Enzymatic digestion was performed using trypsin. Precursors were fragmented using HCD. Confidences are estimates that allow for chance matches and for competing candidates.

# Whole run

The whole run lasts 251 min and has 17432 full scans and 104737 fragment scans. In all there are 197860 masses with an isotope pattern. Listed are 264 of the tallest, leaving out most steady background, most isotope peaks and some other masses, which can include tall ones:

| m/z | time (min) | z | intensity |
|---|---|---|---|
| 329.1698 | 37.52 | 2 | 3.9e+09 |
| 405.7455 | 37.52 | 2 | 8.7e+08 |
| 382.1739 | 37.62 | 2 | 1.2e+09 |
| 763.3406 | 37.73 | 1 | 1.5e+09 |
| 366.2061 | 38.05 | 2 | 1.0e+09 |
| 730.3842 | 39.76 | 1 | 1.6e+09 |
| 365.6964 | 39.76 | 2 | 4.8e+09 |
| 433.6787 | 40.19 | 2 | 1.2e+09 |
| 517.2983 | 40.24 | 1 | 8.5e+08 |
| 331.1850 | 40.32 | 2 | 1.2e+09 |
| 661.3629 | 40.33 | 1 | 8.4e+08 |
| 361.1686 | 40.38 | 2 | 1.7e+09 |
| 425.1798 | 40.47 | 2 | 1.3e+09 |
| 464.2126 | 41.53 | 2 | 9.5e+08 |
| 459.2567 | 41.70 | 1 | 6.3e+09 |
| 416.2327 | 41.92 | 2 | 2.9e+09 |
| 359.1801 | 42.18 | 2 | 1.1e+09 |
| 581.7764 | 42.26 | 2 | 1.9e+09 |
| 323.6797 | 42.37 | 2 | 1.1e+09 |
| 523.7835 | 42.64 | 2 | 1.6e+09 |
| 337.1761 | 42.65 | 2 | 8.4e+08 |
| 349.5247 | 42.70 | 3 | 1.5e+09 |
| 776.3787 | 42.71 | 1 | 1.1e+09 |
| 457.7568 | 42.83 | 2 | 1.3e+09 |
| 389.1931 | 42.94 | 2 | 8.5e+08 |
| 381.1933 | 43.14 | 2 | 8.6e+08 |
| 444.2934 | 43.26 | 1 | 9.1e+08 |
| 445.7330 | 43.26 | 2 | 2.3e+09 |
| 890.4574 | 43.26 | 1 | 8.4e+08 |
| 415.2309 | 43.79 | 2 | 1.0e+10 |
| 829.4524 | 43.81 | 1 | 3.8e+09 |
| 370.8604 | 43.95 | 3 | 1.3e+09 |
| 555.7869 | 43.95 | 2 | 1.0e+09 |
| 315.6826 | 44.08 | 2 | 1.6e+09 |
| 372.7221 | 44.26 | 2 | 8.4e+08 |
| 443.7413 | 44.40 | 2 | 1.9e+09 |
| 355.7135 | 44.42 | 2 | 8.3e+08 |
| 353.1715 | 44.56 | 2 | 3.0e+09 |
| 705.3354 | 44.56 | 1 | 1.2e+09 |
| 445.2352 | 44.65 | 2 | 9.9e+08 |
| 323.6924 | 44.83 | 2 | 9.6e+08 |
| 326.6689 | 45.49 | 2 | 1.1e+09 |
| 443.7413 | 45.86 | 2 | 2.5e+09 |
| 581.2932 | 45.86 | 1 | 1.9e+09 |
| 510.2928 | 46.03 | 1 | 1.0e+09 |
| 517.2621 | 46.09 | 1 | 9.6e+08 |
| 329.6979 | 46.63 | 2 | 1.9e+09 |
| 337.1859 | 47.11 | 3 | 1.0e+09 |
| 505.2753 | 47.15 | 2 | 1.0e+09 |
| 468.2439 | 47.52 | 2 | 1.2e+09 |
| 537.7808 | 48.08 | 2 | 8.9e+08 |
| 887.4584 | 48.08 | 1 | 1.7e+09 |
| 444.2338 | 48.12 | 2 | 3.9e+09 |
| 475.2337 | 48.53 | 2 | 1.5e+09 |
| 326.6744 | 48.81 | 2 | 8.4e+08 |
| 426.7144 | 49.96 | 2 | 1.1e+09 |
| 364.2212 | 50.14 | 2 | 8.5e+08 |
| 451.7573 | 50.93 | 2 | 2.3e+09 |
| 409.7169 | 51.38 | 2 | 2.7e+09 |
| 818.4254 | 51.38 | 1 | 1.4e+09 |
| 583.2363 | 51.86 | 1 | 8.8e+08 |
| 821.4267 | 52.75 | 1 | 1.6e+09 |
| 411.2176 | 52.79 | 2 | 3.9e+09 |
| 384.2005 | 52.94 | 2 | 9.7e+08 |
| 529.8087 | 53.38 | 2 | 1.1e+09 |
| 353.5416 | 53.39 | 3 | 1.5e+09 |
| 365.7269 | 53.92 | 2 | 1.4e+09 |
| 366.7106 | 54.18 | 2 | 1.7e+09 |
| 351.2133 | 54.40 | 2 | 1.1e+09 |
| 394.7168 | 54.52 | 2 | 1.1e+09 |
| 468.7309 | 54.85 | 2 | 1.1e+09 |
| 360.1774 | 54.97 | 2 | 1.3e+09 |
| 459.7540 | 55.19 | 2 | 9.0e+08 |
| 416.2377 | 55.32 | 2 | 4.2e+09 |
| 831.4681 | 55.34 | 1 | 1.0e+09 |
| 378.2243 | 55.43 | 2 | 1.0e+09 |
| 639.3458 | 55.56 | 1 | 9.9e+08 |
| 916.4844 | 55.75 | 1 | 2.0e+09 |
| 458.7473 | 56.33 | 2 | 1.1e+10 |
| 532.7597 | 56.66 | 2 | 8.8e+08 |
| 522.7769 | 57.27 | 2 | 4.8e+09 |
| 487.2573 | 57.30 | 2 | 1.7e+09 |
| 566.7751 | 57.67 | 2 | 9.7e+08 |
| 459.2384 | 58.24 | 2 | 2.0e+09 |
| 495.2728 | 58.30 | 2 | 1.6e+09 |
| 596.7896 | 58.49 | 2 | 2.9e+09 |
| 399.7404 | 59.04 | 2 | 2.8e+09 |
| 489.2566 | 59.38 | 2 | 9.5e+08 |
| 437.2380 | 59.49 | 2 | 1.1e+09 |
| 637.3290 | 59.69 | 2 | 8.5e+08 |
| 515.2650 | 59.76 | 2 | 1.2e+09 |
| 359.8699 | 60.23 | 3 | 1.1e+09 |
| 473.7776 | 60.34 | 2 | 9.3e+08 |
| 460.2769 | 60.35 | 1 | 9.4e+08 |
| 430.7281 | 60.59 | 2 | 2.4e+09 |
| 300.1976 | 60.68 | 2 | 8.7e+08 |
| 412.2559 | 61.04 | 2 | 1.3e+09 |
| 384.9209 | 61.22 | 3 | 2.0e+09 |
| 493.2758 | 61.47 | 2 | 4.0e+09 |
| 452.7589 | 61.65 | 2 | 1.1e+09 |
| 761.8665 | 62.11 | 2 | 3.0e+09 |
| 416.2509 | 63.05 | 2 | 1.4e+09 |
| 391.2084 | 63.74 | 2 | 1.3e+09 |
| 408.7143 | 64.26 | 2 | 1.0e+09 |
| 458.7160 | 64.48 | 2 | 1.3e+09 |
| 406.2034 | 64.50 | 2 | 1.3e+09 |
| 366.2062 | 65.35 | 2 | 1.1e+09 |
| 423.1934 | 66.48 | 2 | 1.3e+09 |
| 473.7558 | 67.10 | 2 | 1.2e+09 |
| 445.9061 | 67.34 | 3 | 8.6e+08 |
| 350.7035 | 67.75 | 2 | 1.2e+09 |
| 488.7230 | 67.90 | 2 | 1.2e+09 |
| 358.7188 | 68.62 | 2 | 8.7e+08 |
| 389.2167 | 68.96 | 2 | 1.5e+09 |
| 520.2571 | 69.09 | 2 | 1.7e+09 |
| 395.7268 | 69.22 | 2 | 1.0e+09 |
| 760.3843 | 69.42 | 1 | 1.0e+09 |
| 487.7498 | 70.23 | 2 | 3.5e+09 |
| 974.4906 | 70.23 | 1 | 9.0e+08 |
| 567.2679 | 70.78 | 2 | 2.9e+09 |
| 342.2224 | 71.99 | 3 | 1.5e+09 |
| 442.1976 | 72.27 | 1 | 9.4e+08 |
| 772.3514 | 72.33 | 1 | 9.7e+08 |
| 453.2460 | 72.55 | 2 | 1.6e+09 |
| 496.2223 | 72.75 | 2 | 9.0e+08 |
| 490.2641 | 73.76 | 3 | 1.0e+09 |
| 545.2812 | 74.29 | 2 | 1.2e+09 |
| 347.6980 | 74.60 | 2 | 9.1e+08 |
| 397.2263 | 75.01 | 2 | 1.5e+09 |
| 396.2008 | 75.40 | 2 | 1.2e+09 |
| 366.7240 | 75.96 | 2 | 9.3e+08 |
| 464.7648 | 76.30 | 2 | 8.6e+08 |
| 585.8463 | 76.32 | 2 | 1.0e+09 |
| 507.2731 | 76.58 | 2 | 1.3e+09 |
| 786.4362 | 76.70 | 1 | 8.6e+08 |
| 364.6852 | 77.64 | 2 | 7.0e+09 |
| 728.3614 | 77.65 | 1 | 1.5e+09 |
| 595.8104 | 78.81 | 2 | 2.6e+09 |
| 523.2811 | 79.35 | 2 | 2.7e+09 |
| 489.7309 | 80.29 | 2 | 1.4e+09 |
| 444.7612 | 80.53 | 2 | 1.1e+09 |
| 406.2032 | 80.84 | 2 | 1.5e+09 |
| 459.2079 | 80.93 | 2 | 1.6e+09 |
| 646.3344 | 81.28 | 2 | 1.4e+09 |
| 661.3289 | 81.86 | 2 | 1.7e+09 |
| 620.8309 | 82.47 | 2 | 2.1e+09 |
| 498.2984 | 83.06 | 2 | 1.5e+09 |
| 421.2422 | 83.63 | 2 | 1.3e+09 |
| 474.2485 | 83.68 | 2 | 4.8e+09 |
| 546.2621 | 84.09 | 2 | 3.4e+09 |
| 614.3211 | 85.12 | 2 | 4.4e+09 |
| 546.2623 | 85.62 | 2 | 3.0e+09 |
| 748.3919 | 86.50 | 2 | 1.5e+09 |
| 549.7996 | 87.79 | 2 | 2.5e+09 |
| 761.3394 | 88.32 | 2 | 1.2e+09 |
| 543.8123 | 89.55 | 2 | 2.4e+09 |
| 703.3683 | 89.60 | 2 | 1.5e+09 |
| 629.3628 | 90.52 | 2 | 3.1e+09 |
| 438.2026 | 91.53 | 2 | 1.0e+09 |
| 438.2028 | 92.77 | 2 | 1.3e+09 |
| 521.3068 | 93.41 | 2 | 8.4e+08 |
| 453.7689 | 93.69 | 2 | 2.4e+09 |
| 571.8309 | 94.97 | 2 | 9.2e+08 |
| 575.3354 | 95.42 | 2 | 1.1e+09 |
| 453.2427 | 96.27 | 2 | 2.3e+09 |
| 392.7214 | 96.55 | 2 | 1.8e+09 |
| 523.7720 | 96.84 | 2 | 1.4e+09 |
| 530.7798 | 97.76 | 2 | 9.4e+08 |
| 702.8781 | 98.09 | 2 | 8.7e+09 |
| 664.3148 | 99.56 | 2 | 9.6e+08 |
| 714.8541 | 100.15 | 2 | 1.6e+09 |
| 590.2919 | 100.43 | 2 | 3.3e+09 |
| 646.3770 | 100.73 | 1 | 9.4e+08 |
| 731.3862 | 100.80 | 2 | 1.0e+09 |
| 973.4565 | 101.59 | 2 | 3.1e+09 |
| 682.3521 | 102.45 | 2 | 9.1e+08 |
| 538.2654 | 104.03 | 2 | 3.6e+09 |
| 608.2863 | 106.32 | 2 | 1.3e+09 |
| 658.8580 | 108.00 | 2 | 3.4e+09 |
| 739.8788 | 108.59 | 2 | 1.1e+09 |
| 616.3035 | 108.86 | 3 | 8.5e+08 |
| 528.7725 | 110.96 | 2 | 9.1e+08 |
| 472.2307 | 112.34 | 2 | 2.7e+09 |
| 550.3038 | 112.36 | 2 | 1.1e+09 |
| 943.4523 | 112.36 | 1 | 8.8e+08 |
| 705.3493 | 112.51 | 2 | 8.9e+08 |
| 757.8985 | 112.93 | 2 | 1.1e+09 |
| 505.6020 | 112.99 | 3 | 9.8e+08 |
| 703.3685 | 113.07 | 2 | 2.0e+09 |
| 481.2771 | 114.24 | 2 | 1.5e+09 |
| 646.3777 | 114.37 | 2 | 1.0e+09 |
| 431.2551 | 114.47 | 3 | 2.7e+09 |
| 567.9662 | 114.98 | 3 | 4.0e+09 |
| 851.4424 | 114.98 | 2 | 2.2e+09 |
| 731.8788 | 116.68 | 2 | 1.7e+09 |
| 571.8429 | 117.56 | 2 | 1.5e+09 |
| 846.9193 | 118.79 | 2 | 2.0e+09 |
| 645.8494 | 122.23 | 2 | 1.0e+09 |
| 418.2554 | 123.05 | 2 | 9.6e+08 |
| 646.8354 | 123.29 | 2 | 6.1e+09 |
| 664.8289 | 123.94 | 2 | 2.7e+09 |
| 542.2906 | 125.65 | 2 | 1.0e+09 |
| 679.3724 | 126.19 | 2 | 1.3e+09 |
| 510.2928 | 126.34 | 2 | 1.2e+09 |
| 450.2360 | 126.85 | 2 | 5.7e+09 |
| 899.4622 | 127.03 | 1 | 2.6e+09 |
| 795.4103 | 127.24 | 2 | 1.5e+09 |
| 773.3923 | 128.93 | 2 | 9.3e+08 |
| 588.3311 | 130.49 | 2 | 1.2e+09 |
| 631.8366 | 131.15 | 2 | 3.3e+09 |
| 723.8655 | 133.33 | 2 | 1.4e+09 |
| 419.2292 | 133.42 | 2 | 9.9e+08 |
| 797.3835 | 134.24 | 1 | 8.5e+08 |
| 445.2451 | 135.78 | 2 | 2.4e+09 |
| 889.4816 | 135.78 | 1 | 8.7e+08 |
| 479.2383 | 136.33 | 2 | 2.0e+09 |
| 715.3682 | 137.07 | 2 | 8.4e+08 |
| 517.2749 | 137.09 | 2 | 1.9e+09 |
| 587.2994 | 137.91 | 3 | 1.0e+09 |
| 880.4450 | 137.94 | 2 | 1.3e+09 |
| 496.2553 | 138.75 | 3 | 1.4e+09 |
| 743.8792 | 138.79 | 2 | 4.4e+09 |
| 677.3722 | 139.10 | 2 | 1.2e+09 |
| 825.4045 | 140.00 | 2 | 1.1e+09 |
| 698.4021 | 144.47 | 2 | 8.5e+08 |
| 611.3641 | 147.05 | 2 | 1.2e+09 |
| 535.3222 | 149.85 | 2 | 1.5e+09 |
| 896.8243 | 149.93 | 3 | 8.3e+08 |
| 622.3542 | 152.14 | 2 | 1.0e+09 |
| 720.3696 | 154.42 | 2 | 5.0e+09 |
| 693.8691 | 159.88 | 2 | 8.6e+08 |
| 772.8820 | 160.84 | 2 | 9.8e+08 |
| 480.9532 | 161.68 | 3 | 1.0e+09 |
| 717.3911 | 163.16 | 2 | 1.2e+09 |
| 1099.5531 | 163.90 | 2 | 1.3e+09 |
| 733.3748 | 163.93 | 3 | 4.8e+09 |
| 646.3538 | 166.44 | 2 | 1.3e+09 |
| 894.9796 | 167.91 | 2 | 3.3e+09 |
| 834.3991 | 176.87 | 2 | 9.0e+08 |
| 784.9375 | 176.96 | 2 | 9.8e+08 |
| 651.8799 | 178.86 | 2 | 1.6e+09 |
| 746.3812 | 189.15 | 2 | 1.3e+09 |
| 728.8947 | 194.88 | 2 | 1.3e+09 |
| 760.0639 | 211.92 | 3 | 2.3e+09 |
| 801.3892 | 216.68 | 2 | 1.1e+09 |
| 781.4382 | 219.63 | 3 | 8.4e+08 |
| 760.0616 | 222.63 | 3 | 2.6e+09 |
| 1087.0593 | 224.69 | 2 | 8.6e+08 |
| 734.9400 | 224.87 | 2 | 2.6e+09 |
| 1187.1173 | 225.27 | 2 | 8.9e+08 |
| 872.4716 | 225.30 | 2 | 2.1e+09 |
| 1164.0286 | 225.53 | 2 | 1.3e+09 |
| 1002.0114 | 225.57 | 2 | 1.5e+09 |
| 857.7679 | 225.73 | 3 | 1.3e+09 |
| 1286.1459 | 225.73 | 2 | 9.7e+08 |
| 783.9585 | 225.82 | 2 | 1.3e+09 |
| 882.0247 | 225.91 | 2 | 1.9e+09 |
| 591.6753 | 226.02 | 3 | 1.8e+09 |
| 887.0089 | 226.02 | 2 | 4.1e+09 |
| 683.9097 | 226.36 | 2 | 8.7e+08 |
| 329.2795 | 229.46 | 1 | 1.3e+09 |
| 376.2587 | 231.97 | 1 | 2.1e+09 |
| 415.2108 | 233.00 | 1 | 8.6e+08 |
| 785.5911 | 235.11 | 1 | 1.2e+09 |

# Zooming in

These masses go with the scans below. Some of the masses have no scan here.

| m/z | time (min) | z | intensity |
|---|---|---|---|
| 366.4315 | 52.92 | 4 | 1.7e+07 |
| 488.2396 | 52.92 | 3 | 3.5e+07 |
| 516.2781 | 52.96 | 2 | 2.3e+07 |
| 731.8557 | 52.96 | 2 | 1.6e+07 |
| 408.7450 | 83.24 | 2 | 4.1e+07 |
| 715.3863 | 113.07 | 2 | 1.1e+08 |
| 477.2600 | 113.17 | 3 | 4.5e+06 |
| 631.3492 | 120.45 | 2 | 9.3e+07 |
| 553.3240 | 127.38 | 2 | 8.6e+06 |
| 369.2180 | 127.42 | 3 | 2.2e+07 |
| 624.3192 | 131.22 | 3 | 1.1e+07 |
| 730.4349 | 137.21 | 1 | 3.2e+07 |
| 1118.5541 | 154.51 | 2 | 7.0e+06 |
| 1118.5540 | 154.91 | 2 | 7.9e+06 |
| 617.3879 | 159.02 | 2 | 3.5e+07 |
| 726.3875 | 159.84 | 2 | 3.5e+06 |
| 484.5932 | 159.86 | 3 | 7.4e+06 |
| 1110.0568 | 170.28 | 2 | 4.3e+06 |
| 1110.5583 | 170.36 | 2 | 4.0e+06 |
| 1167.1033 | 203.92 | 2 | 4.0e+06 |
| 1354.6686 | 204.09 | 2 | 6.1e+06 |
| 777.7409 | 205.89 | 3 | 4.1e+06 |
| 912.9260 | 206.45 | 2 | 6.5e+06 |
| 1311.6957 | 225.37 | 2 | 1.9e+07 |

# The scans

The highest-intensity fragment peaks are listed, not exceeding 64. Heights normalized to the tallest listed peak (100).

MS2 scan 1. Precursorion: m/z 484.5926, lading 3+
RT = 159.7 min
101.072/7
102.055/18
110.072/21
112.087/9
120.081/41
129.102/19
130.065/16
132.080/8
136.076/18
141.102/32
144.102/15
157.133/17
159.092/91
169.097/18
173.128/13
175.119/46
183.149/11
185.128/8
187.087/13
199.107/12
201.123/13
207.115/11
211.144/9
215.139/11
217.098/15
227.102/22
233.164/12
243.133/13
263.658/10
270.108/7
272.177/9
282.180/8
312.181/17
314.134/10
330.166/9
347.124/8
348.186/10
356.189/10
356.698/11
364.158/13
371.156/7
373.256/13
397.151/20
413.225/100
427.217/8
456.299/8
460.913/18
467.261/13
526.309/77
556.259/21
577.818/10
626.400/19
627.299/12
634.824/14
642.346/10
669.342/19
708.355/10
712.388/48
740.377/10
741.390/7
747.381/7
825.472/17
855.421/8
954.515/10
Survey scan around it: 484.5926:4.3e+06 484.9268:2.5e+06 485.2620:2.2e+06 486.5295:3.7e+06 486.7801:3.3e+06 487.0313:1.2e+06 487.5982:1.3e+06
Possible peptides:
* APESLELWITHR, probability 99%
What each peak is: imm. E at 102.055, imm. H at 110.072, imm. R-NH3 at 112.087, a2 at 141.102, imm. W at 159.092, b2 at 169.097, SL-CO internal at 173.128, y1 at 175.119, PE-CO internal at 199.107, SL internal at 201.123, y3(2+) at 207.115, IT internal at 215.139, PE internal at 227.102, LE internal at 243.133, y4(2+) at 263.658, y2 at 312.181, PES internal at 314.134, ESL internal at 330.166, y5-NH3(2+) at 348.186, y5(2+) at 356.698, y3 at 413.225, PESL internal at 427.217, y11(3+) at 460.913, y4 at 526.309, PESLE internal at 556.259, y9(2+) at 577.818, b6 at 627.299, y10(2+) at 642.346, PESLEL internal at 669.342, y5 at 712.388, b7 at 740.377, b7 M+1 at 741.390, y6 at 825.472, y7 at 954.515

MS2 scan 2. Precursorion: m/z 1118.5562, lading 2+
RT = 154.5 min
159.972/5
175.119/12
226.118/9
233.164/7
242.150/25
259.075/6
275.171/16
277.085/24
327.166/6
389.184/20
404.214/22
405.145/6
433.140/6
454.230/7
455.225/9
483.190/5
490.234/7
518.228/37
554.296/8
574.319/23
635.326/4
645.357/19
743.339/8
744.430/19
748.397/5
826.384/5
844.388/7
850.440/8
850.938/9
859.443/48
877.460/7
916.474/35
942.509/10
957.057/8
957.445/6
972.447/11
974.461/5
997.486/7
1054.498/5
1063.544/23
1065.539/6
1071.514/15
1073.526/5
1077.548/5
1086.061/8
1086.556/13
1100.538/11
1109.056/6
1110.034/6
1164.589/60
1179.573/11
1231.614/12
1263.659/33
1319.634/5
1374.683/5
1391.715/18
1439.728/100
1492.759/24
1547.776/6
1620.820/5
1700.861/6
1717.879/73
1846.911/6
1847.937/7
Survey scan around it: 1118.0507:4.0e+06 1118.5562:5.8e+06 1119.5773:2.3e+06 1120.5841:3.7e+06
Possible peptides:
* LQM[Oxidation]EPQTQVTFGDVAGIEGAK picked at isotope +1, probability 99%
What each peak is: PQ internal at 226.118, b2 at 242.150, M[Oxidation]E-H2O internal at 259.075, y3 at 275.171, M[Oxidation]E internal at 277.085, PQT internal at 327.166, b3 at 389.184, y4 at 404.214, QM[Oxidation]E internal at 405.145, b4-CH4SO at 454.230, PQTQ internal at 455.225, a4 at 490.234, b4 at 518.228, PQTQV internal at 554.296, y6 at 574.319, y7 at 645.357, b6 at 743.339, y8 at 744.430, b7-H2O at 826.384, b7 at 844.388, y17-H2O(2+) at 850.440, y17-H2O(2+) M+1 at 850.938, y10 at 916.474, b8 at 972.447, y19(2+) at 997.486, y11 at 1063.544, b9 at 1071.514, prec-CH4SO(2+) at 1086.061, prec-CH4SO(2+) M+1 at 1086.556, prec-H2O(2+) at 1109.056, y12 at 1164.589, y13 at 1263.659, b11 at 1319.634, y14-NH3 at 1374.683, y14 at 1391.715, y15 at 1492.759, y16 at 1620.820, y17 at 1717.879, y18 at 1846.911, y18 M+1 at 1847.937

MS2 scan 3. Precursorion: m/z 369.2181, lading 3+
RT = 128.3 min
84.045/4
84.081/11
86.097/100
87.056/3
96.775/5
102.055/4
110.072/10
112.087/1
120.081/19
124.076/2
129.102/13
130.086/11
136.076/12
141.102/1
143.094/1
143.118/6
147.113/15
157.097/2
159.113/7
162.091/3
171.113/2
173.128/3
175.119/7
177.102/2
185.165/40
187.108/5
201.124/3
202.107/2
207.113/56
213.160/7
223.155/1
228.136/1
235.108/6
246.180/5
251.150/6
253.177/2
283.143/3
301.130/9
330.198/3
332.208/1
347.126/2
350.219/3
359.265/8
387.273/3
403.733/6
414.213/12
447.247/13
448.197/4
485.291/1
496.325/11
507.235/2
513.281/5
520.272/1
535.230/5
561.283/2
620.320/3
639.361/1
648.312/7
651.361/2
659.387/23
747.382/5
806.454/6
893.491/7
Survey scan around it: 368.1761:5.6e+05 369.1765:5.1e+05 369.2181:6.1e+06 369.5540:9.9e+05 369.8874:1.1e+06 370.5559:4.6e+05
Possible peptides:
* LVSFYHLVK, probability 99%
What each peak is: imm. K-NH3 at 84.081, imm. L/I at 86.097, imm. H at 110.072, imm. F at 120.081, y1-H2O at 129.102, y1-NH3 at 130.086, imm. Y at 136.076, y1 at 147.113, VS-CO internal at 159.113, a2 at 185.165, VS internal at 187.108, SF-CO internal at 207.113, b2 at 213.160, HL-CO internal at 223.155, SF internal at 235.108, y2 at 246.180, HL internal at 251.150, YH internal at 301.130, y5(2+) at 330.198, HLV internal at 350.219, y3 at 359.265, y6(2+) at 403.733, YHL internal at 414.213, FYH internal at 448.197, y4 at 496.325, YHLV internal at 513.281, SFYH internal at 535.230, FYHL internal at 561.283, y5 at 659.387, b6 at 747.382, y6 at 806.454, y7 at 893.491

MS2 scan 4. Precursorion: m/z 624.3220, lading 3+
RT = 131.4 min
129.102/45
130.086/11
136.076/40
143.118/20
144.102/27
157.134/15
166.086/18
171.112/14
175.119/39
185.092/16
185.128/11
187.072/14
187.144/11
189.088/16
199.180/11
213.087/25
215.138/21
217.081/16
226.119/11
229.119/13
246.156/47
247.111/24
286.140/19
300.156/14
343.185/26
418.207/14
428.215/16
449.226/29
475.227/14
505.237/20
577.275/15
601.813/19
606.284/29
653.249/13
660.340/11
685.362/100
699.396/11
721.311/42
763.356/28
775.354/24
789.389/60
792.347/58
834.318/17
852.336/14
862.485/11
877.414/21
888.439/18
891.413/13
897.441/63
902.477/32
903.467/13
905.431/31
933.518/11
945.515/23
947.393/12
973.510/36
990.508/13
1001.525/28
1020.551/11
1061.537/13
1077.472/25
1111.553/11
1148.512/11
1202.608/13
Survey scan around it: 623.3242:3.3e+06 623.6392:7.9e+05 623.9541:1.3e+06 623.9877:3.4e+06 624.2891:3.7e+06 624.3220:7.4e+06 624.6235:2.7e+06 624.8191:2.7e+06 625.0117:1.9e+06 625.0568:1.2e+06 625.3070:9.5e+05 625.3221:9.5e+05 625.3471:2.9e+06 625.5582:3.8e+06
Possible peptides:
* FREVAGELAPDPLNADR picked at isotope +1, probability 90%
What each peak is: y1 at 175.119, EVA internal at 300.156, y6(2+) at 343.185, y8(2+) at 449.226, y4 at 475.227, b6 at 660.340, y6 at 685.362, b7 at 789.389, y8 at 897.441, b8 at 902.477, b8 M+1 at 903.467, a9 at 945.515, b9 at 973.510

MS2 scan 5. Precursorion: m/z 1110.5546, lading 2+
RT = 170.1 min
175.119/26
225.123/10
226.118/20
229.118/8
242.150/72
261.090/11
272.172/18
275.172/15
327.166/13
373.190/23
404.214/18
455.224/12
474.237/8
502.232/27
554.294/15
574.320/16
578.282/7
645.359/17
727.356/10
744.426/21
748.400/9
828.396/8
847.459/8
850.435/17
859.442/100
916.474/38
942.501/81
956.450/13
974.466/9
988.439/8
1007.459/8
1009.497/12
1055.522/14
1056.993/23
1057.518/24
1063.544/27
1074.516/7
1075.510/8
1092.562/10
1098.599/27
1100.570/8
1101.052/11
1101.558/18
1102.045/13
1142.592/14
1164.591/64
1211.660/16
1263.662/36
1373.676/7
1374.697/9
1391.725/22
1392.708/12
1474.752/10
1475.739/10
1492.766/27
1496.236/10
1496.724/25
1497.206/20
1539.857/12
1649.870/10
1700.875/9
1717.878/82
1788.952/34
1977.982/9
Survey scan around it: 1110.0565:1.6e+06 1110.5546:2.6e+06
Possible peptides:
* LQMEPQTQVTFGDVAGIEGAK picked at isotope +1, probability 99%
What each peak is: b2-NH3 at 225.123, PQ internal at 226.118, b2 at 242.150, ME internal at 261.090, y3 at 275.172, PQT internal at 327.166, b3 at 373.190, y4 at 404.214, PQTQ internal at 455.224, a4 at 474.237, b4 at 502.232, PQTQV internal at 554.294, y6 at 574.320, y7 at 645.359, y8 at 744.426, b7 at 828.396, y17-H2O(2+) at 850.435, y9 at 859.442, y10 at 916.474, b8 at 956.450, b9 at 1055.522, y11 at 1063.544, prec-H2O(2+) at 1101.052, prec-H2O(2+) M+1 at 1101.558, prec-H2O(2+) M+2 at 1102.045, y12 at 1164.591, y13 at 1263.662, y14-NH3 at 1374.697, y14 at 1391.725, y14 M+1 at 1392.708, y15-H2O at 1474.752, y15-H2O M+1 at 1475.739, y15 at 1492.766, y17 at 1717.878, y19 at 1977.982

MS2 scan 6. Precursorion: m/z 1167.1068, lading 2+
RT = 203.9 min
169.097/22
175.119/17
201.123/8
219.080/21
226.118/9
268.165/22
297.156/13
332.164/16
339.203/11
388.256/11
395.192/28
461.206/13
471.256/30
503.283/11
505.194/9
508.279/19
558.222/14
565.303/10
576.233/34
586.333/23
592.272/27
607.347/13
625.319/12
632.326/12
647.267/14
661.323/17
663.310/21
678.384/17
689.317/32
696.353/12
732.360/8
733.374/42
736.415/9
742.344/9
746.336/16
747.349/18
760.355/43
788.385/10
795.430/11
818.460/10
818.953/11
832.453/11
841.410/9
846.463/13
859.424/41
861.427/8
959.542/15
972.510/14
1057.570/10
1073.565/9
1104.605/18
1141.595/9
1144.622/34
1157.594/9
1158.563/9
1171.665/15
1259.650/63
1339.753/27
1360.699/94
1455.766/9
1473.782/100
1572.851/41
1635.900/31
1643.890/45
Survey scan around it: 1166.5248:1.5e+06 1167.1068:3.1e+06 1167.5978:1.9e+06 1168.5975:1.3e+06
Possible peptides:
* AM[Oxidation]LEDIAVLTN[Deamidated]GQLITEDAGLK picked at isotope +1, probability 90%
What each peak is: b2 at 219.080, b3-CH4SO at 268.165, b3 at 332.164, y4 at 388.256, b4 at 461.206, y5 at 503.283, M[Oxidation]LED internal at 505.194, b5-H2O at 558.222, b5 at 576.233, b6-CH4SO at 625.319, y6 at 632.326, a6 at 661.323, b6 at 689.317, b7-CH4SO at 696.353, a7 at 732.360, y7 at 733.374, b7-H2O at 742.344, b7 at 760.355, b8-CH4SO at 795.430, b8-H2O at 841.410, y8 at 846.463, b8 at 859.424, y9 at 959.542, b9 at 972.510, y20(2+) at 1057.570, b10 at 1073.565, y11 at 1144.622, prec-H2O(2+) at 1157.594, y12 at 1259.650, y13 at 1360.699, y14-H2O at 1455.766, y14 at 1473.782, y15 at 1572.851, y16 at 1643.890

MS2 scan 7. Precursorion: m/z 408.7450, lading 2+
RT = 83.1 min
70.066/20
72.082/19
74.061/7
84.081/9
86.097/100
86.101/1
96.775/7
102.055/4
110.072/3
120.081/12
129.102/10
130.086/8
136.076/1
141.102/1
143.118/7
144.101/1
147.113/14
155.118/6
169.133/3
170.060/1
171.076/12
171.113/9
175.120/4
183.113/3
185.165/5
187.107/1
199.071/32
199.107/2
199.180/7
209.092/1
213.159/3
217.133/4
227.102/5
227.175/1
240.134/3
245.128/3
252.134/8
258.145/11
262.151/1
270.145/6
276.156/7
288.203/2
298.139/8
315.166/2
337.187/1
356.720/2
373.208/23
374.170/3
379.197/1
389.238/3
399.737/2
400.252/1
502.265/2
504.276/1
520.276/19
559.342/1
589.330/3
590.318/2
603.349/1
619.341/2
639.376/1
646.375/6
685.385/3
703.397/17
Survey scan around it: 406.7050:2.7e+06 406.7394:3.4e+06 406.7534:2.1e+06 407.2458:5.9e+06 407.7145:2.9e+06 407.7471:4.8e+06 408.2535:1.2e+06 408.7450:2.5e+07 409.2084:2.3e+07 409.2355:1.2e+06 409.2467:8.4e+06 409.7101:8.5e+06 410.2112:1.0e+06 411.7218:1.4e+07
Possible peptides:
* LGSGLLEK, probability 50%
* LGSGLIEK, probability 50%
I/L variants: identical fragment masses.
What each peak is for the leading candidate: imm. K-NH3 at 84.081, imm. L/I at 86.097, imm. E at 102.055, y1-H2O at 129.102, y1-NH3 at 130.086, a2 at 143.118, y1 at 147.113, b2 at 171.113, LL-CO internal at 199.180, LL internal at 227.175, b3-H2O at 240.134, b3 at 258.145, y2 at 276.156, b4 at 315.166, y3 at 389.238, prec-H2O(2+) at 399.737, y5 at 559.342, y6 at 646.375, y7-H2O at 685.385, y7 at 703.397

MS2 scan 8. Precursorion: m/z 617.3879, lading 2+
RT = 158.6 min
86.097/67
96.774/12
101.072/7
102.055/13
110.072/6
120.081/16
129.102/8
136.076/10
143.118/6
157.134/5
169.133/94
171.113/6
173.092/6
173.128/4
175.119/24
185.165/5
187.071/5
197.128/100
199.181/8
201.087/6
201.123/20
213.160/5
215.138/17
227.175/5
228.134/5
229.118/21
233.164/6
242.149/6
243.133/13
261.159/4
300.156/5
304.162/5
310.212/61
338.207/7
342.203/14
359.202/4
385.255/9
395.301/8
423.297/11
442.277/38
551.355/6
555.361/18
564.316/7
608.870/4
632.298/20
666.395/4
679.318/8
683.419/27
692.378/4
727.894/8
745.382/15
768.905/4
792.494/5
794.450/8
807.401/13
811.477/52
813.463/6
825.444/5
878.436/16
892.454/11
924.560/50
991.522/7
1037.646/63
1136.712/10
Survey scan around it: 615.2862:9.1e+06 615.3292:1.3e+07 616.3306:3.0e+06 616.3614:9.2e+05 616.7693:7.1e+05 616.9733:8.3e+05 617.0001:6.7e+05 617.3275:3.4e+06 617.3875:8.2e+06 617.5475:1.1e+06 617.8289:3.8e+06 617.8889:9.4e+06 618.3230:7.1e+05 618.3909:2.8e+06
Possible peptides:
* PVLLQQIGPLR, probability 99%
What each peak is: imm. L/I at 86.097, imm. Q at 101.072, IG-CO internal at 143.118, a2 at 169.133, IG internal at 171.113, y1 at 175.119, VL-CO internal at 185.165, b2 at 197.128, LL-CO internal at 199.181, VL internal at 213.160, LL internal at 227.175, LQ internal at 242.149, b3 at 310.212, y3 at 385.255, a4 at 395.301, b4 at 423.297, y4 at 442.277, b5 at 551.355, y5 at 555.361, prec-NH3(2+) at 608.870, y6-NH3 at 666.395, y6 at 683.419, b7 at 792.494, y7-NH3 at 794.450, y7 at 811.477, y8 at 924.560, y9 at 1037.646, y10 at 1136.712

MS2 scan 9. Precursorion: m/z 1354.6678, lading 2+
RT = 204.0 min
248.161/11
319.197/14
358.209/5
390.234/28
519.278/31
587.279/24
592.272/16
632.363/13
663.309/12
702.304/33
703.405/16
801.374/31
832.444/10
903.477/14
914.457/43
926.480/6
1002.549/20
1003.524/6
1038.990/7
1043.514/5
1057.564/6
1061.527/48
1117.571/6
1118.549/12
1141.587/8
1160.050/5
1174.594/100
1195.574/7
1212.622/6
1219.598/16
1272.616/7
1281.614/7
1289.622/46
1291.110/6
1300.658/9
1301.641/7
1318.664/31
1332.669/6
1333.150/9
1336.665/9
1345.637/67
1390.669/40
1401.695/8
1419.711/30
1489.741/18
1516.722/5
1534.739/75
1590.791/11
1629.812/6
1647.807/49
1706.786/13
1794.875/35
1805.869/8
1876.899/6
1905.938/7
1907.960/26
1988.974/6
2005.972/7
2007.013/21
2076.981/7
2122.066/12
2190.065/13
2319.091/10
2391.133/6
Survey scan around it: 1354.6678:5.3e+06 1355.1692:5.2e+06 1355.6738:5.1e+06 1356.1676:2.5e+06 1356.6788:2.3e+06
Possible peptides:
* KQTGGDDVLFGTVTN[Deamidated]GDVAEAIEAATK, probability 99%
What each peak is: y2 at 248.161, y3 at 319.197, b3 at 358.209, y4 at 390.234, y5 at 519.278, b6 at 587.279, y6 at 632.363, b7 at 702.304, y7 at 703.405, b8 at 801.374, y8 at 832.444, y9 at 903.477, b9 at 914.457, y10 at 1002.549, b21(2+) at 1038.990, b10-H2O at 1043.514, b10 at 1061.527, y11 at 1117.571, b11 at 1118.549, b23(2+) at 1160.050, y12 at 1174.594, b24(2+) at 1195.574, b12 at 1219.598, b26(2+) at 1281.614, y13 at 1289.622, b13-H2O at 1300.658, b13-NH3 at 1301.641, b13 at 1318.664, y14 at 1390.669, b14-H2O at 1401.695, b14 at 1419.711, y15 at 1489.741, b15-H2O at 1516.722, b15 at 1534.739, y16 at 1590.791, y17-H2O at 1629.812, y17 at 1647.807, b17 at 1706.786, y18 at 1794.875, b18 at 1805.869, b19 at 1876.899, y19 at 1907.960, y20 at 2007.013, b21 at 2076.981, y21 at 2122.066, b22 at 2190.065, b23 at 2319.091

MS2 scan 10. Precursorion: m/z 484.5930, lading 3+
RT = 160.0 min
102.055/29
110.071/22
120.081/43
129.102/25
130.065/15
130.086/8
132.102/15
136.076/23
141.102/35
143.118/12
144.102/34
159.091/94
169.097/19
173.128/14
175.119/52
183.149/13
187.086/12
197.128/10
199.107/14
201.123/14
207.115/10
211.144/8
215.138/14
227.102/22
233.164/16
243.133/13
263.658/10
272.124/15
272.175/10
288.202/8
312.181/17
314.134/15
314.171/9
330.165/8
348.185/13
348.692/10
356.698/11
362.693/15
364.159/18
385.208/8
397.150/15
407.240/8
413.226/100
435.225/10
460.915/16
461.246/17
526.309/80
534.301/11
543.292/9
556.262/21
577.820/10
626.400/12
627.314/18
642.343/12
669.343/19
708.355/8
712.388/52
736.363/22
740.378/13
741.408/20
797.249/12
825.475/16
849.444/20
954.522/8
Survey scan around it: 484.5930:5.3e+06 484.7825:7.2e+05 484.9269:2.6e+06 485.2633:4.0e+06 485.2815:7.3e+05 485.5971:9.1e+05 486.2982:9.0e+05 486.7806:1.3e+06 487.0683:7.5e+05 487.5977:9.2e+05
Same precursor as scan 1 and at about the same time. The peaks in common include scan 1's y4(2+), y5, y5(2+), y6, y7, y9(2+), y10(2+) and y11(3+).
Possible peptides:
* APESLELWITHR, probability 99%
What each peak is: imm. E at 102.055, imm. H at 110.071, a2 at 141.102, imm. W at 159.091, b2 at 169.097, SL-CO internal at 173.128, y1 at 175.119, IT-H2O internal at 197.128, PE-CO internal at 199.107, SL internal at 201.123, y3(2+) at 207.115, IT internal at 215.138, PE internal at 227.102, LE internal at 243.133, y4(2+) at 263.658, y2 at 312.181, PES internal at 314.134, ESL internal at 330.165, y5-NH3(2+) at 348.185, y5-NH3(2+) M+1 at 348.692, y5(2+) at 356.698, y3 at 413.226, y11(3+) at 460.915, y11(3+) M+1 at 461.246, y4 at 526.309, y8(2+) at 534.301, PESLE internal at 556.262, y9(2+) at 577.820, y10(2+) at 642.343, PESLEL internal at 669.343, y5 at 712.388, b7 at 740.378, y6 at 825.475, y7 at 954.522

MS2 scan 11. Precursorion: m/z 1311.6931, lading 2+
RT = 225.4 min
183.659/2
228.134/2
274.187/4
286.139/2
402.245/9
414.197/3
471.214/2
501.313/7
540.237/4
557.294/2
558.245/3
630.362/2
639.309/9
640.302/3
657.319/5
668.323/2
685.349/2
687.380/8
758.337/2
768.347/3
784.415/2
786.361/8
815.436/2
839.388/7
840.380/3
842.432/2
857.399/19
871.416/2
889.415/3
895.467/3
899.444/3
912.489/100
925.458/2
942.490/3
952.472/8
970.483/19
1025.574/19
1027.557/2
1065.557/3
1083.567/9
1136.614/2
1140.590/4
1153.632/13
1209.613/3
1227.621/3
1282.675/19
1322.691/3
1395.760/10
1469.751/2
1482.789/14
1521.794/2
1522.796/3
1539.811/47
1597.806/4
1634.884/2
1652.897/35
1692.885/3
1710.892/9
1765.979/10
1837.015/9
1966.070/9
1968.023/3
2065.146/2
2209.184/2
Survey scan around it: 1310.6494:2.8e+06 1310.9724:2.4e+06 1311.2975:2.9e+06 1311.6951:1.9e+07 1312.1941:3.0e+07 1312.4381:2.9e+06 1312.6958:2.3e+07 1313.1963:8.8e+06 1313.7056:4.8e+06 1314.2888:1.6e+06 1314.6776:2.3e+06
Possible peptides:
* ADVQGSVEAILGSLEQLPQGEVQVR, probability 99%
What each peak is: VQ internal at 228.134, y2 at 274.187, b3 at 286.139, y3 at 402.245, b4 at 414.197, b5 at 471.214, y4 at 501.313, b6-H2O at 540.237, y5 at 630.362, b7-H2O at 639.309, b7-H2O M+1 at 640.302, b7 at 657.319, y6 at 687.380, b8-H2O at 768.347, b8 at 786.361, y7 at 815.436, b9-H2O at 839.388, b9-NH3 at 840.380, b9 at 857.399, y8-NH3 at 895.467, y8 at 912.489, a10 at 942.490, b10-H2O at 952.472, b10 at 970.483, y9 at 1025.574, b11-H2O at 1065.557, b11 at 1083.567, y10-NH3 at 1136.614, b12 at 1140.590, y10 at 1153.632, b13-H2O at 1209.613, b13 at 1227.621, y11 at 1282.675, b14-H2O at 1322.691, y12 at 1395.760, b15 at 1469.751, y13 at 1482.789, y14-H2O at 1521.794, y14-NH3 at 1522.796, y14 at 1539.811, b16 at 1597.806, y15-H2O at 1634.884, y15 at 1652.897, b17-H2O at 1692.885, b17 at 1710.892, y16 at 1765.979, y17 at 1837.015, y18 at 1966.070, y21 at 2209.184

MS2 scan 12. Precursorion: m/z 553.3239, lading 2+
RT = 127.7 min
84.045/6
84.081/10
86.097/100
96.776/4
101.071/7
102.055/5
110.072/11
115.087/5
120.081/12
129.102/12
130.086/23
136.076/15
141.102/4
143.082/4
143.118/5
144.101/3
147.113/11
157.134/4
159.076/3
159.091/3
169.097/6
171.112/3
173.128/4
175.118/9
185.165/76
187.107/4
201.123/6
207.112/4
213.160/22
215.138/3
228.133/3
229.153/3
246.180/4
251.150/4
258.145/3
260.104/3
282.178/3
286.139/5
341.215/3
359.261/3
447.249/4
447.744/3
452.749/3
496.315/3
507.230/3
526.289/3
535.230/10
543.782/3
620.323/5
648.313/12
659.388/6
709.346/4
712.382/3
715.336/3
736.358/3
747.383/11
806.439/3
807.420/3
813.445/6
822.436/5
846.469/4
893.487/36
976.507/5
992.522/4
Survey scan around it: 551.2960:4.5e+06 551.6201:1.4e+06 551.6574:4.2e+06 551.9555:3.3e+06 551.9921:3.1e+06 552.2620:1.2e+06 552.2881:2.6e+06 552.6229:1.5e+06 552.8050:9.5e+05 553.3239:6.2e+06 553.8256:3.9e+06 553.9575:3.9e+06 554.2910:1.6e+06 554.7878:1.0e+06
Same neutral mass as scan 3, at another charge. Recurring here: scan 3's b6, y1, y2, y3, y4, y5, y6 and y7.
Possible peptides:
* LVSFYHLVK, probability 99%
What each peak is: imm. K-NH3 at 84.081, imm. L/I at 86.097, imm. H at 110.072, imm. F at 120.081, y1-H2O at 129.102, y1-NH3 at 130.086, imm. Y at 136.076, y1 at 147.113, VS-H2O internal at 169.097, a2 at 185.165, VS internal at 187.107, b2 at 213.160, y2-NH3 at 229.153, y2 at 246.180, HL internal at 251.150, b3-H2O at 282.178, y3 at 359.261, b4 at 447.249, y4 at 496.315, SFYH internal at 535.230, y5 at 659.388, b6 at 747.383, y6 at 806.439, y7 at 893.487, y8 at 992.522

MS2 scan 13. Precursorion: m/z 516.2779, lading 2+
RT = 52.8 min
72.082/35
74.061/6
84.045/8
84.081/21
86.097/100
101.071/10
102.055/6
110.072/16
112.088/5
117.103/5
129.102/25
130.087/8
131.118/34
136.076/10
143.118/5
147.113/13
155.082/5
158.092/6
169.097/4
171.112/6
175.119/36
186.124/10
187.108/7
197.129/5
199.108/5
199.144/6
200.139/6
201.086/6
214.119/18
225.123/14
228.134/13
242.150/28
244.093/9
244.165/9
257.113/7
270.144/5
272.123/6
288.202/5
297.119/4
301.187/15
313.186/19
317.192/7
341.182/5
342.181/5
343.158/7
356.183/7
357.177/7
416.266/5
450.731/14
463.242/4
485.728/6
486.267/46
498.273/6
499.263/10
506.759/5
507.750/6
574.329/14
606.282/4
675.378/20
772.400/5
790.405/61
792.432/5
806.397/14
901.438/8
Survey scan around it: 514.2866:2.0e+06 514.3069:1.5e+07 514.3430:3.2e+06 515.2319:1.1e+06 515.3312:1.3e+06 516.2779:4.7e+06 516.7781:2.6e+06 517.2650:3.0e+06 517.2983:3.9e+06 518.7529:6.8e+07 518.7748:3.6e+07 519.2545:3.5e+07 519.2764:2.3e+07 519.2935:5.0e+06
Possible peptides:
* LQDTGTVAAR, probability 99%
What each peak is: imm. V at 72.082, imm. T at 74.061, imm. Q-NH3 at 84.045, imm. L/I at 86.097, imm. Q at 101.071, imm. R-NH3 at 112.088, VA-CO internal at 143.118, y1-NH3 at 158.092, VA internal at 171.112, y1 at 175.119, b2-NH3 at 225.123, b2 at 242.150, QD internal at 244.093, y3 at 317.192, b3 at 357.177, y4 at 416.266, y9-H2O(2+) at 450.731, y6 at 574.329, y7 at 675.378, y8-H2O at 772.400, y8 at 790.405, y9-NH3 at 901.438

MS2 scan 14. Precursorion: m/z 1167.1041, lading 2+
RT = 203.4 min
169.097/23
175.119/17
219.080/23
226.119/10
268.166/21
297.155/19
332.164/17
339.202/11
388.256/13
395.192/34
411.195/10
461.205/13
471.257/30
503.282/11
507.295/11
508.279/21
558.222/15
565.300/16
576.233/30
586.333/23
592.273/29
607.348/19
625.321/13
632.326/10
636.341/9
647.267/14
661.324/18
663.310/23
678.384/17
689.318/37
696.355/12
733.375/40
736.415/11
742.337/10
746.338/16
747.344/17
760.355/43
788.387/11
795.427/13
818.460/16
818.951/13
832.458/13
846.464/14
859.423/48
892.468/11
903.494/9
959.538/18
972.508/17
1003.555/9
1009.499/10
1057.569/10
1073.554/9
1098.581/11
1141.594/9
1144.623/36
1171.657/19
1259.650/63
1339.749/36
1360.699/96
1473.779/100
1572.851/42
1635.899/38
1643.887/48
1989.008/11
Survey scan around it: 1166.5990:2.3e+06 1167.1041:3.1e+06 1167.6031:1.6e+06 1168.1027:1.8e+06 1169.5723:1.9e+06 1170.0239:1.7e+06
Possible peptides:
* AM[Oxidation]LEDIAVLTN[Deamidated]GQLITEDAGLK picked at isotope +1, probability 90%
What each peak is: b2 at 219.080, b3-CH4SO at 268.166, b3 at 332.164, y4 at 388.256, b4 at 461.205, y5 at 503.282, b5-H2O at 558.222, b5 at 576.233, b6-CH4SO at 625.321, y6 at 632.326, a6 at 661.324, b6 at 689.318, b7-CH4SO at 696.355, y7 at 733.375, b7-H2O at 742.337, b7 at 760.355, b8-CH4SO at 795.427, y8 at 846.464, b8 at 859.423, y9 at 959.538, b9 at 972.508, y20(2+) at 1057.569, b10 at 1073.554, y11 at 1144.623, y12 at 1259.650, y13 at 1360.699, y14 at 1473.779, y15 at 1572.851, y16 at 1643.887

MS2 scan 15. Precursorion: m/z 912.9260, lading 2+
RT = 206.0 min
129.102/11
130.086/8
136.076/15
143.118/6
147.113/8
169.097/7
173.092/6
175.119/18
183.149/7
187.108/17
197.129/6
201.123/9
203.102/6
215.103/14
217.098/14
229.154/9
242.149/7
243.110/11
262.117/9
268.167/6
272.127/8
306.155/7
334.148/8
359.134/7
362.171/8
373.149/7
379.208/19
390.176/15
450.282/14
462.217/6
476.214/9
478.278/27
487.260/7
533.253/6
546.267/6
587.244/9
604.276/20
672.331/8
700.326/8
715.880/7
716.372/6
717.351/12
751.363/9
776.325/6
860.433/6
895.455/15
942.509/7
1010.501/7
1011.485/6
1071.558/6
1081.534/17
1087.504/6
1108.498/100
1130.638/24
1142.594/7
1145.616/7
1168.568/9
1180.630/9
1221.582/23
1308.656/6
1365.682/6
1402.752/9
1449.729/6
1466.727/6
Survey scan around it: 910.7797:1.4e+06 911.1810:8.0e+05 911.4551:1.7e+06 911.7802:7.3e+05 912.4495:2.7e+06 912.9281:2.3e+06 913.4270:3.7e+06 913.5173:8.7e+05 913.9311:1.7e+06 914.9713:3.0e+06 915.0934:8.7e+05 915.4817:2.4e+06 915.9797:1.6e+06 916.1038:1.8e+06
Possible peptides:
* DVFNQLPMEFAAEADK, probability 99%
What each peak is: y1-H2O at 129.102, y1-NH3 at 130.086, y1 at 147.113, a2 at 187.108, b2 at 215.103, AAE internal at 272.127, b3 at 362.171, FNQ internal at 390.176, y4 at 462.217, b4 at 476.214, y5 at 533.253, b5-NH3 at 587.244, b5 at 604.276, b6-NH3 at 700.326, b6 at 717.351, y7 at 751.363, y10 at 1108.498, b10 at 1221.582

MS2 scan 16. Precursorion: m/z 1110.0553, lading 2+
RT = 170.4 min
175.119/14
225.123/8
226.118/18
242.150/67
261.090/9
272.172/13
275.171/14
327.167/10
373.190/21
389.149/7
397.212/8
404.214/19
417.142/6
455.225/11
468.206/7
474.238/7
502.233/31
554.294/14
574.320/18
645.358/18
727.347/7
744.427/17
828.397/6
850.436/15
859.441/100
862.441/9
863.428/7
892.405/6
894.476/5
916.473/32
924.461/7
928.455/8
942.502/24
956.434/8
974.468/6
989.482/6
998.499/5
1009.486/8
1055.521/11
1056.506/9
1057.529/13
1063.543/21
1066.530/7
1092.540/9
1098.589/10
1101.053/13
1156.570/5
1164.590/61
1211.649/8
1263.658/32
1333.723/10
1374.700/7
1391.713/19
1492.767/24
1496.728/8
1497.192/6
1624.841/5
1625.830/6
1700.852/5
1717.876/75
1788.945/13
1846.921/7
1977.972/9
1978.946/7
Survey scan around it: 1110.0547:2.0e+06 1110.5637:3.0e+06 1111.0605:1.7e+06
Possible peptides:
* LQMEPQTQVTFGDVAGIEGAK, probability 99%
What each peak is: b2-NH3 at 225.123, PQ internal at 226.118, b2 at 242.150, ME internal at 261.090, y3 at 275.171, PQT internal at 327.167, b3 at 373.190, QME internal at 389.149, y4 at 404.214, PQTQ internal at 455.225, a4 at 474.238, b4 at 502.233, PQTQV internal at 554.294, y6 at 574.320, y7 at 645.358, b6 at 727.347, y8 at 744.427, b7 at 828.397, y17-H2O(2+) at 850.436, y10 at 916.473, y19(2+) at 989.482, b9 at 1055.521, y11 at 1063.543, prec-H2O(2+) at 1101.053, b10 at 1156.570, y12 at 1164.590, y13 at 1263.658, y14-NH3 at 1374.700, y14 at 1391.713, y15 at 1492.767, y17-NH3 at 1700.852, y17 at 1717.876, y18 at 1846.921, y19 at 1977.972, y19 M+1 at 1978.946

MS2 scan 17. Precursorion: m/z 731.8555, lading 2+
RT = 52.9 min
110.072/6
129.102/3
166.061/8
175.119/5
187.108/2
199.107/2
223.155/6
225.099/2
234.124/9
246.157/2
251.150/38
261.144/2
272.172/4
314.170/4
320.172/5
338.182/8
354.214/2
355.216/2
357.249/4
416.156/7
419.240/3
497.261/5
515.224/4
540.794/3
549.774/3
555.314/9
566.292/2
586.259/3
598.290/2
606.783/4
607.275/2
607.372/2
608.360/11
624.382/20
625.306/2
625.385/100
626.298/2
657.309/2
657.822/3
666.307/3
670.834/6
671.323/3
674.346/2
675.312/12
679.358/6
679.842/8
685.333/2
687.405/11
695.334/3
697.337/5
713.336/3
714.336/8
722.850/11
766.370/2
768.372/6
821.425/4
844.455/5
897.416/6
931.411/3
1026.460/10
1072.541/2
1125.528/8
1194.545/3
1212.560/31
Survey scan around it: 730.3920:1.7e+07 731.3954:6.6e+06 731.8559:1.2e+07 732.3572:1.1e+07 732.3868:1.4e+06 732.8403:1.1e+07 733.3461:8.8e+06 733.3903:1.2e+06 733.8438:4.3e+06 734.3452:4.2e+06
Possible peptides:
* LHSLDEAAEHNAR, probability 99%
What each peak is: imm. H at 110.072, y1 at 175.119, a2 at 223.155, y2 at 246.157, b2 at 251.150, b3-H2O at 320.172, b3 at 338.182, y4 at 497.261, b5 at 566.292, y11(2+) at 606.783, y11(2+) M+1 at 607.275, y5 at 626.298, y12-H2O(2+) at 666.307, y12(2+) at 675.312, b6 at 695.334, y6 at 697.337, prec-H2O(2+) at 722.850, b7 at 766.370, y7 at 768.372, y8 at 897.416, y10 at 1125.528, y11-H2O at 1194.545, y11 at 1212.560

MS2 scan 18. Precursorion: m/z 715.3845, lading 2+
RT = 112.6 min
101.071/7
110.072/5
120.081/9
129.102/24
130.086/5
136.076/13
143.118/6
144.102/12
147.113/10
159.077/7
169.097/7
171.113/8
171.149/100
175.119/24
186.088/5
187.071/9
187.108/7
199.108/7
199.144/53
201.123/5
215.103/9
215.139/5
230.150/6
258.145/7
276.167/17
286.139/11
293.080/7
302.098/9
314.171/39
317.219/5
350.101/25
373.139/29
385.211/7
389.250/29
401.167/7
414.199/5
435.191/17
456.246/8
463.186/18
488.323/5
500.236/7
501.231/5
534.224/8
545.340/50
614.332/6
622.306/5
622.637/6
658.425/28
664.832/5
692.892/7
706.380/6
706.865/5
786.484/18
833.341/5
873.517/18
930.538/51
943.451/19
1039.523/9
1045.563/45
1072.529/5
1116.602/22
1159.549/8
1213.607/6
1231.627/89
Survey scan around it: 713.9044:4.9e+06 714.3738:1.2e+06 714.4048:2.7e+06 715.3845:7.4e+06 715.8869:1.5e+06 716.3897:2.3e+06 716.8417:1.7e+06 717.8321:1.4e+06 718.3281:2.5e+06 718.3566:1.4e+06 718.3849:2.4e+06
Possible peptides:
* VVDADGSQLGVITR, probability 99%
What each peak is: imm. Q at 101.071, LG-CO internal at 143.118, DA-CO internal at 159.077, LG internal at 171.113, a2 at 171.149, y1 at 175.119, DA internal at 187.071, VD-CO internal at 187.108, b2 at 199.144, VD internal at 215.103, IT internal at 215.139, y2 at 276.167, VDA internal at 286.139, DAD internal at 302.098, b3 at 314.171, b4 at 385.211, y3 at 389.250, VDAD internal at 401.167, y4 at 488.323, b5 at 500.236, b5 M+1 at 501.231, y5 at 545.340, y6 at 658.425, prec-H2O(2+) at 706.380, y7 at 786.484, y8 at 873.517, y9 at 930.538, y10 at 1045.563, y11 at 1116.602, y12-H2O at 1213.607, y12 at 1231.627

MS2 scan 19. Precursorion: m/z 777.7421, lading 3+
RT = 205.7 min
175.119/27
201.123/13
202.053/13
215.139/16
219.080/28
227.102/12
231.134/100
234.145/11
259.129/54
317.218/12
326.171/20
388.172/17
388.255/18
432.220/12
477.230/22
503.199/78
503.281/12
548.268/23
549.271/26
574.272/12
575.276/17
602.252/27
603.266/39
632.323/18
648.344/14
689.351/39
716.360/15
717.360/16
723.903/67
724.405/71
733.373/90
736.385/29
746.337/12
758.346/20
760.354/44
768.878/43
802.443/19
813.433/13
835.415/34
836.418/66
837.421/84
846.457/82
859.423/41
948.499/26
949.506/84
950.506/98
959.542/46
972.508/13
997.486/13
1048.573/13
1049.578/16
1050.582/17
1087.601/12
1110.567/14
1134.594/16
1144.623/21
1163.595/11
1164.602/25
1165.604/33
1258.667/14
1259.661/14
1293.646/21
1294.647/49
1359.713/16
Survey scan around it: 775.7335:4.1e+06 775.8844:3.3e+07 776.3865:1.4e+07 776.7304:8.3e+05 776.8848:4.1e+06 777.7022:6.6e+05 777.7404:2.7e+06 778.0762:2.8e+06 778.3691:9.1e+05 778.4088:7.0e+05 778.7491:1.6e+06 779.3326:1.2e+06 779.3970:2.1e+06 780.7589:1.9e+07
Possible peptides:
* AM[Oxidation]LEDIAVLTNGQLITEDAGLK, probability 99%
What each peak is: b2 at 219.080, y3 at 317.218, y4 at 388.255, y5 at 503.281, y6 at 632.323, y7 at 733.373, b7 at 760.354, y8 at 846.457, b8 at 859.423, y9 at 959.542, b9 at 972.508, y10 at 1087.601, y11 at 1144.623, y12 at 1258.667, y12 M+1 at 1259.661, y13 at 1359.713

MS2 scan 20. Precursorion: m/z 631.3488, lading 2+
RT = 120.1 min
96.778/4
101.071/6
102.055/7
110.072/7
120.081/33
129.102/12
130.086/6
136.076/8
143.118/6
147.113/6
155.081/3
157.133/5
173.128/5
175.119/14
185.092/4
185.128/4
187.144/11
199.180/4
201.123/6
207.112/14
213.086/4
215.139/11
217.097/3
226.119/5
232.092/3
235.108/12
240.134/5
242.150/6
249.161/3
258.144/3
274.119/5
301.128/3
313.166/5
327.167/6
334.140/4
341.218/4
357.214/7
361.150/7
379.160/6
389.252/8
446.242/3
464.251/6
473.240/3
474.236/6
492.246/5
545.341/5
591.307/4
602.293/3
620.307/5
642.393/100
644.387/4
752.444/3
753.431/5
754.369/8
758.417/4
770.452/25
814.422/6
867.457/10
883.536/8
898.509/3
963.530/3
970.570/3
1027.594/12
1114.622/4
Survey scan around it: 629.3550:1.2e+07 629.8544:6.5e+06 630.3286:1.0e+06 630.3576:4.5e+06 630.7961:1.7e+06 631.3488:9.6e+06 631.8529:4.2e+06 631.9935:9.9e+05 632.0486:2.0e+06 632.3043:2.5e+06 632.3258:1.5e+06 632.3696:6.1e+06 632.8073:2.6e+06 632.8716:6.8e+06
Possible peptides:
* FSGSLQPGVTLR, probability 99%
What each peak is: imm. Q at 101.071, imm. F at 120.081, PG internal at 155.081, SL-CO internal at 173.128, y1 at 175.119, TL-CO internal at 187.144, SL internal at 201.123, a2 at 207.112, TL internal at 215.139, b2-H2O at 217.097, QP internal at 226.119, SGS internal at 232.092, b2 at 235.108, GSL-H2O internal at 240.134, LQ internal at 242.150, GSL internal at 258.144, b3-H2O at 274.119, b4-H2O at 361.150, b4 at 379.160, y3 at 389.252, a5 at 464.251, b5-H2O at 474.236, b5 at 492.246, y5 at 545.341, b6-H2O at 602.293, b6 at 620.307, y6 at 642.393, y7-H2O at 752.444, y7-NH3 at 753.431, y7 at 770.452, y8 at 883.536, y9 at 970.570, y10 at 1027.594, y11 at 1114.622

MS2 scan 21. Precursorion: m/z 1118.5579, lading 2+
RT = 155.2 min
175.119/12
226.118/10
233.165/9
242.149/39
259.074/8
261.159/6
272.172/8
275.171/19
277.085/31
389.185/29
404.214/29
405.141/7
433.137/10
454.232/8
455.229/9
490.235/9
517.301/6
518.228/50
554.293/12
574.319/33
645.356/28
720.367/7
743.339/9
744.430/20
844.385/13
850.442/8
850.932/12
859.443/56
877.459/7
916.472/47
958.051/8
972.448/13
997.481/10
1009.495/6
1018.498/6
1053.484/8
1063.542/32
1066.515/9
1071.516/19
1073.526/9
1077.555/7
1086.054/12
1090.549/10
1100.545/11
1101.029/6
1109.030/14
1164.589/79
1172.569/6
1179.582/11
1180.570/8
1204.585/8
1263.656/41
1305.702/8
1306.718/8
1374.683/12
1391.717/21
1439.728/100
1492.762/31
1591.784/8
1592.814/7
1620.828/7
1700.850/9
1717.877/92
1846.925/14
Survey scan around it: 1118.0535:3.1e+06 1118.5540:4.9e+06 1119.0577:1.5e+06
Possible peptides:
* LQM[Oxidation]EPQTQVTFGDVAGIEGAK picked at isotope +1, probability 99%
What each peak is: PQ internal at 226.118, b2 at 242.149, M[Oxidation]E-H2O internal at 259.074, y3 at 275.171, M[Oxidation]E internal at 277.085, b3 at 389.185, y4 at 404.214, QM[Oxidation]E internal at 405.141, b4-CH4SO at 454.232, PQTQ internal at 455.229, a4 at 490.235, y5 at 517.301, b4 at 518.228, PQTQV internal at 554.293, y6 at 574.319, y7 at 645.356, b6 at 743.339, y8 at 744.430, b7 at 844.385, y17-H2O(2+) at 850.442, y17-NH3(2+) at 850.932, y10 at 916.472, b8 at 972.448, y19(2+) at 997.481, y11 at 1063.542, b9 at 1071.516, prec-CH4SO(2+) at 1086.054, y12 at 1164.589, b10 at 1172.569, y13 at 1263.656, y14-NH3 at 1374.683, y14 at 1391.717, y15 at 1492.762, y16 at 1620.828, y17 at 1717.877, y18 at 1846.925

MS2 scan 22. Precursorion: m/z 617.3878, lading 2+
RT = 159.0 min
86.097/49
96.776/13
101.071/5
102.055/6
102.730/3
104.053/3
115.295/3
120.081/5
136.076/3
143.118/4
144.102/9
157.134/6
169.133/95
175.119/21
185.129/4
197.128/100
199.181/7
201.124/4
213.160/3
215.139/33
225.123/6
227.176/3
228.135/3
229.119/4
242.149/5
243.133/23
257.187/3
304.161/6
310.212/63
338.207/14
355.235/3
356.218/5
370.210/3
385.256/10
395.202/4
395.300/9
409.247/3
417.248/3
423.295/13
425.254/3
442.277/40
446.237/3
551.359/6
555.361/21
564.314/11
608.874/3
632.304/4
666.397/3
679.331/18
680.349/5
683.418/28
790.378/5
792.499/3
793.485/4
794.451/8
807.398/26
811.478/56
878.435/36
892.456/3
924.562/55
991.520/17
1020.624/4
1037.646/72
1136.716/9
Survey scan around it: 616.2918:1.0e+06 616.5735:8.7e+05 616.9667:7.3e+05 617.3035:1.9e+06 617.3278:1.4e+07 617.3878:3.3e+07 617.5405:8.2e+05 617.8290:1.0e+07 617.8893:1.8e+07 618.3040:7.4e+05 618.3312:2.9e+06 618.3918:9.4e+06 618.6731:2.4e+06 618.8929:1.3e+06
The same precursor as scan 8 and at about the same time. The peaks in common include scan 8's y3, y4, y5, y6, y7, y8, y9 and y10.
Possible peptides:
* PVLLQQIGPLR, probability 99%
What each peak is: imm. L/I at 86.097, imm. Q at 101.071, a2 at 169.133, y1 at 175.119, b2 at 197.128, LL-CO internal at 199.181, VL internal at 213.160, LL internal at 227.176, LQ internal at 242.149, b3 at 310.212, LLQ internal at 355.235, LQQ internal at 370.210, y3 at 385.256, a4 at 395.300, b4 at 423.295, y4-NH3 at 425.254, y4 at 442.277, b5 at 551.359, y5 at 555.361, prec-NH3(2+) at 608.874, y6-NH3 at 666.397, y6 at 683.418, b7 at 792.499, y7-NH3 at 794.451, y7 at 811.478, y8 at 924.562, y9-NH3 at 1020.624, y9 at 1037.646, y10 at 1136.716

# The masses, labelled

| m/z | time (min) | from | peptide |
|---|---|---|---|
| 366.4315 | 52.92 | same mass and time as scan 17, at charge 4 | LHSLDEAAEHNAR |
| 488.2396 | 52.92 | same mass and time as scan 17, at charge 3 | LHSLDEAAEHNAR |
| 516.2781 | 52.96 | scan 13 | LQDTGTVAAR |
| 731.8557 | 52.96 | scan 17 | LHSLDEAAEHNAR |
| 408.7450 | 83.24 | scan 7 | LGSGLLEK (I or L uncertain) |
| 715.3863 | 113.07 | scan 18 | VVDADGSQLGVITR |
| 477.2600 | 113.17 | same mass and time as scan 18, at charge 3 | VVDADGSQLGVITR |
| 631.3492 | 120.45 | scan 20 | FSGSLQPGVTLR |
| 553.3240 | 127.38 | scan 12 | LVSFYHLVK |
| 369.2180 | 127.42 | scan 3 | LVSFYHLVK |
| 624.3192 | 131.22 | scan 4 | FREVAGELAPDPLNADR picked at isotope +1 |
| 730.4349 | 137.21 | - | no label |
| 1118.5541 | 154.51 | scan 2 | LQM[Oxidation]EPQTQVTFGDVAGIEGAK picked at isotope +1 |
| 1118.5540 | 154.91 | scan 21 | LQM[Oxidation]EPQTQVTFGDVAGIEGAK picked at isotope +1 |
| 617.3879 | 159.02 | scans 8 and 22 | PVLLQQIGPLR |
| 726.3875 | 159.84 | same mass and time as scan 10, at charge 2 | APESLELWITHR |
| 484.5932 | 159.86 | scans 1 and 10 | APESLELWITHR |
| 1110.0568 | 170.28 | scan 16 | LQMEPQTQVTFGDVAGIEGAK |
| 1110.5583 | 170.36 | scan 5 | LQMEPQTQVTFGDVAGIEGAK picked at isotope +1 |
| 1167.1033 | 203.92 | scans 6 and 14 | AM[Oxidation]LEDIAVLTN[Deamidated]GQLITEDAGLK picked at isotope +1 |
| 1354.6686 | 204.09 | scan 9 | KQTGGDDVLFGTVTN[Deamidated]GDVAEAIEAATK |
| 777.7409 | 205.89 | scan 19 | AM[Oxidation]LEDIAVLTNGQLITEDAGLK |
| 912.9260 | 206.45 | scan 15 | DVFNQLPMEFAAEADK |
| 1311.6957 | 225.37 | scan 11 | ADVQGSVEAILGSLEQLPQGEVQVR |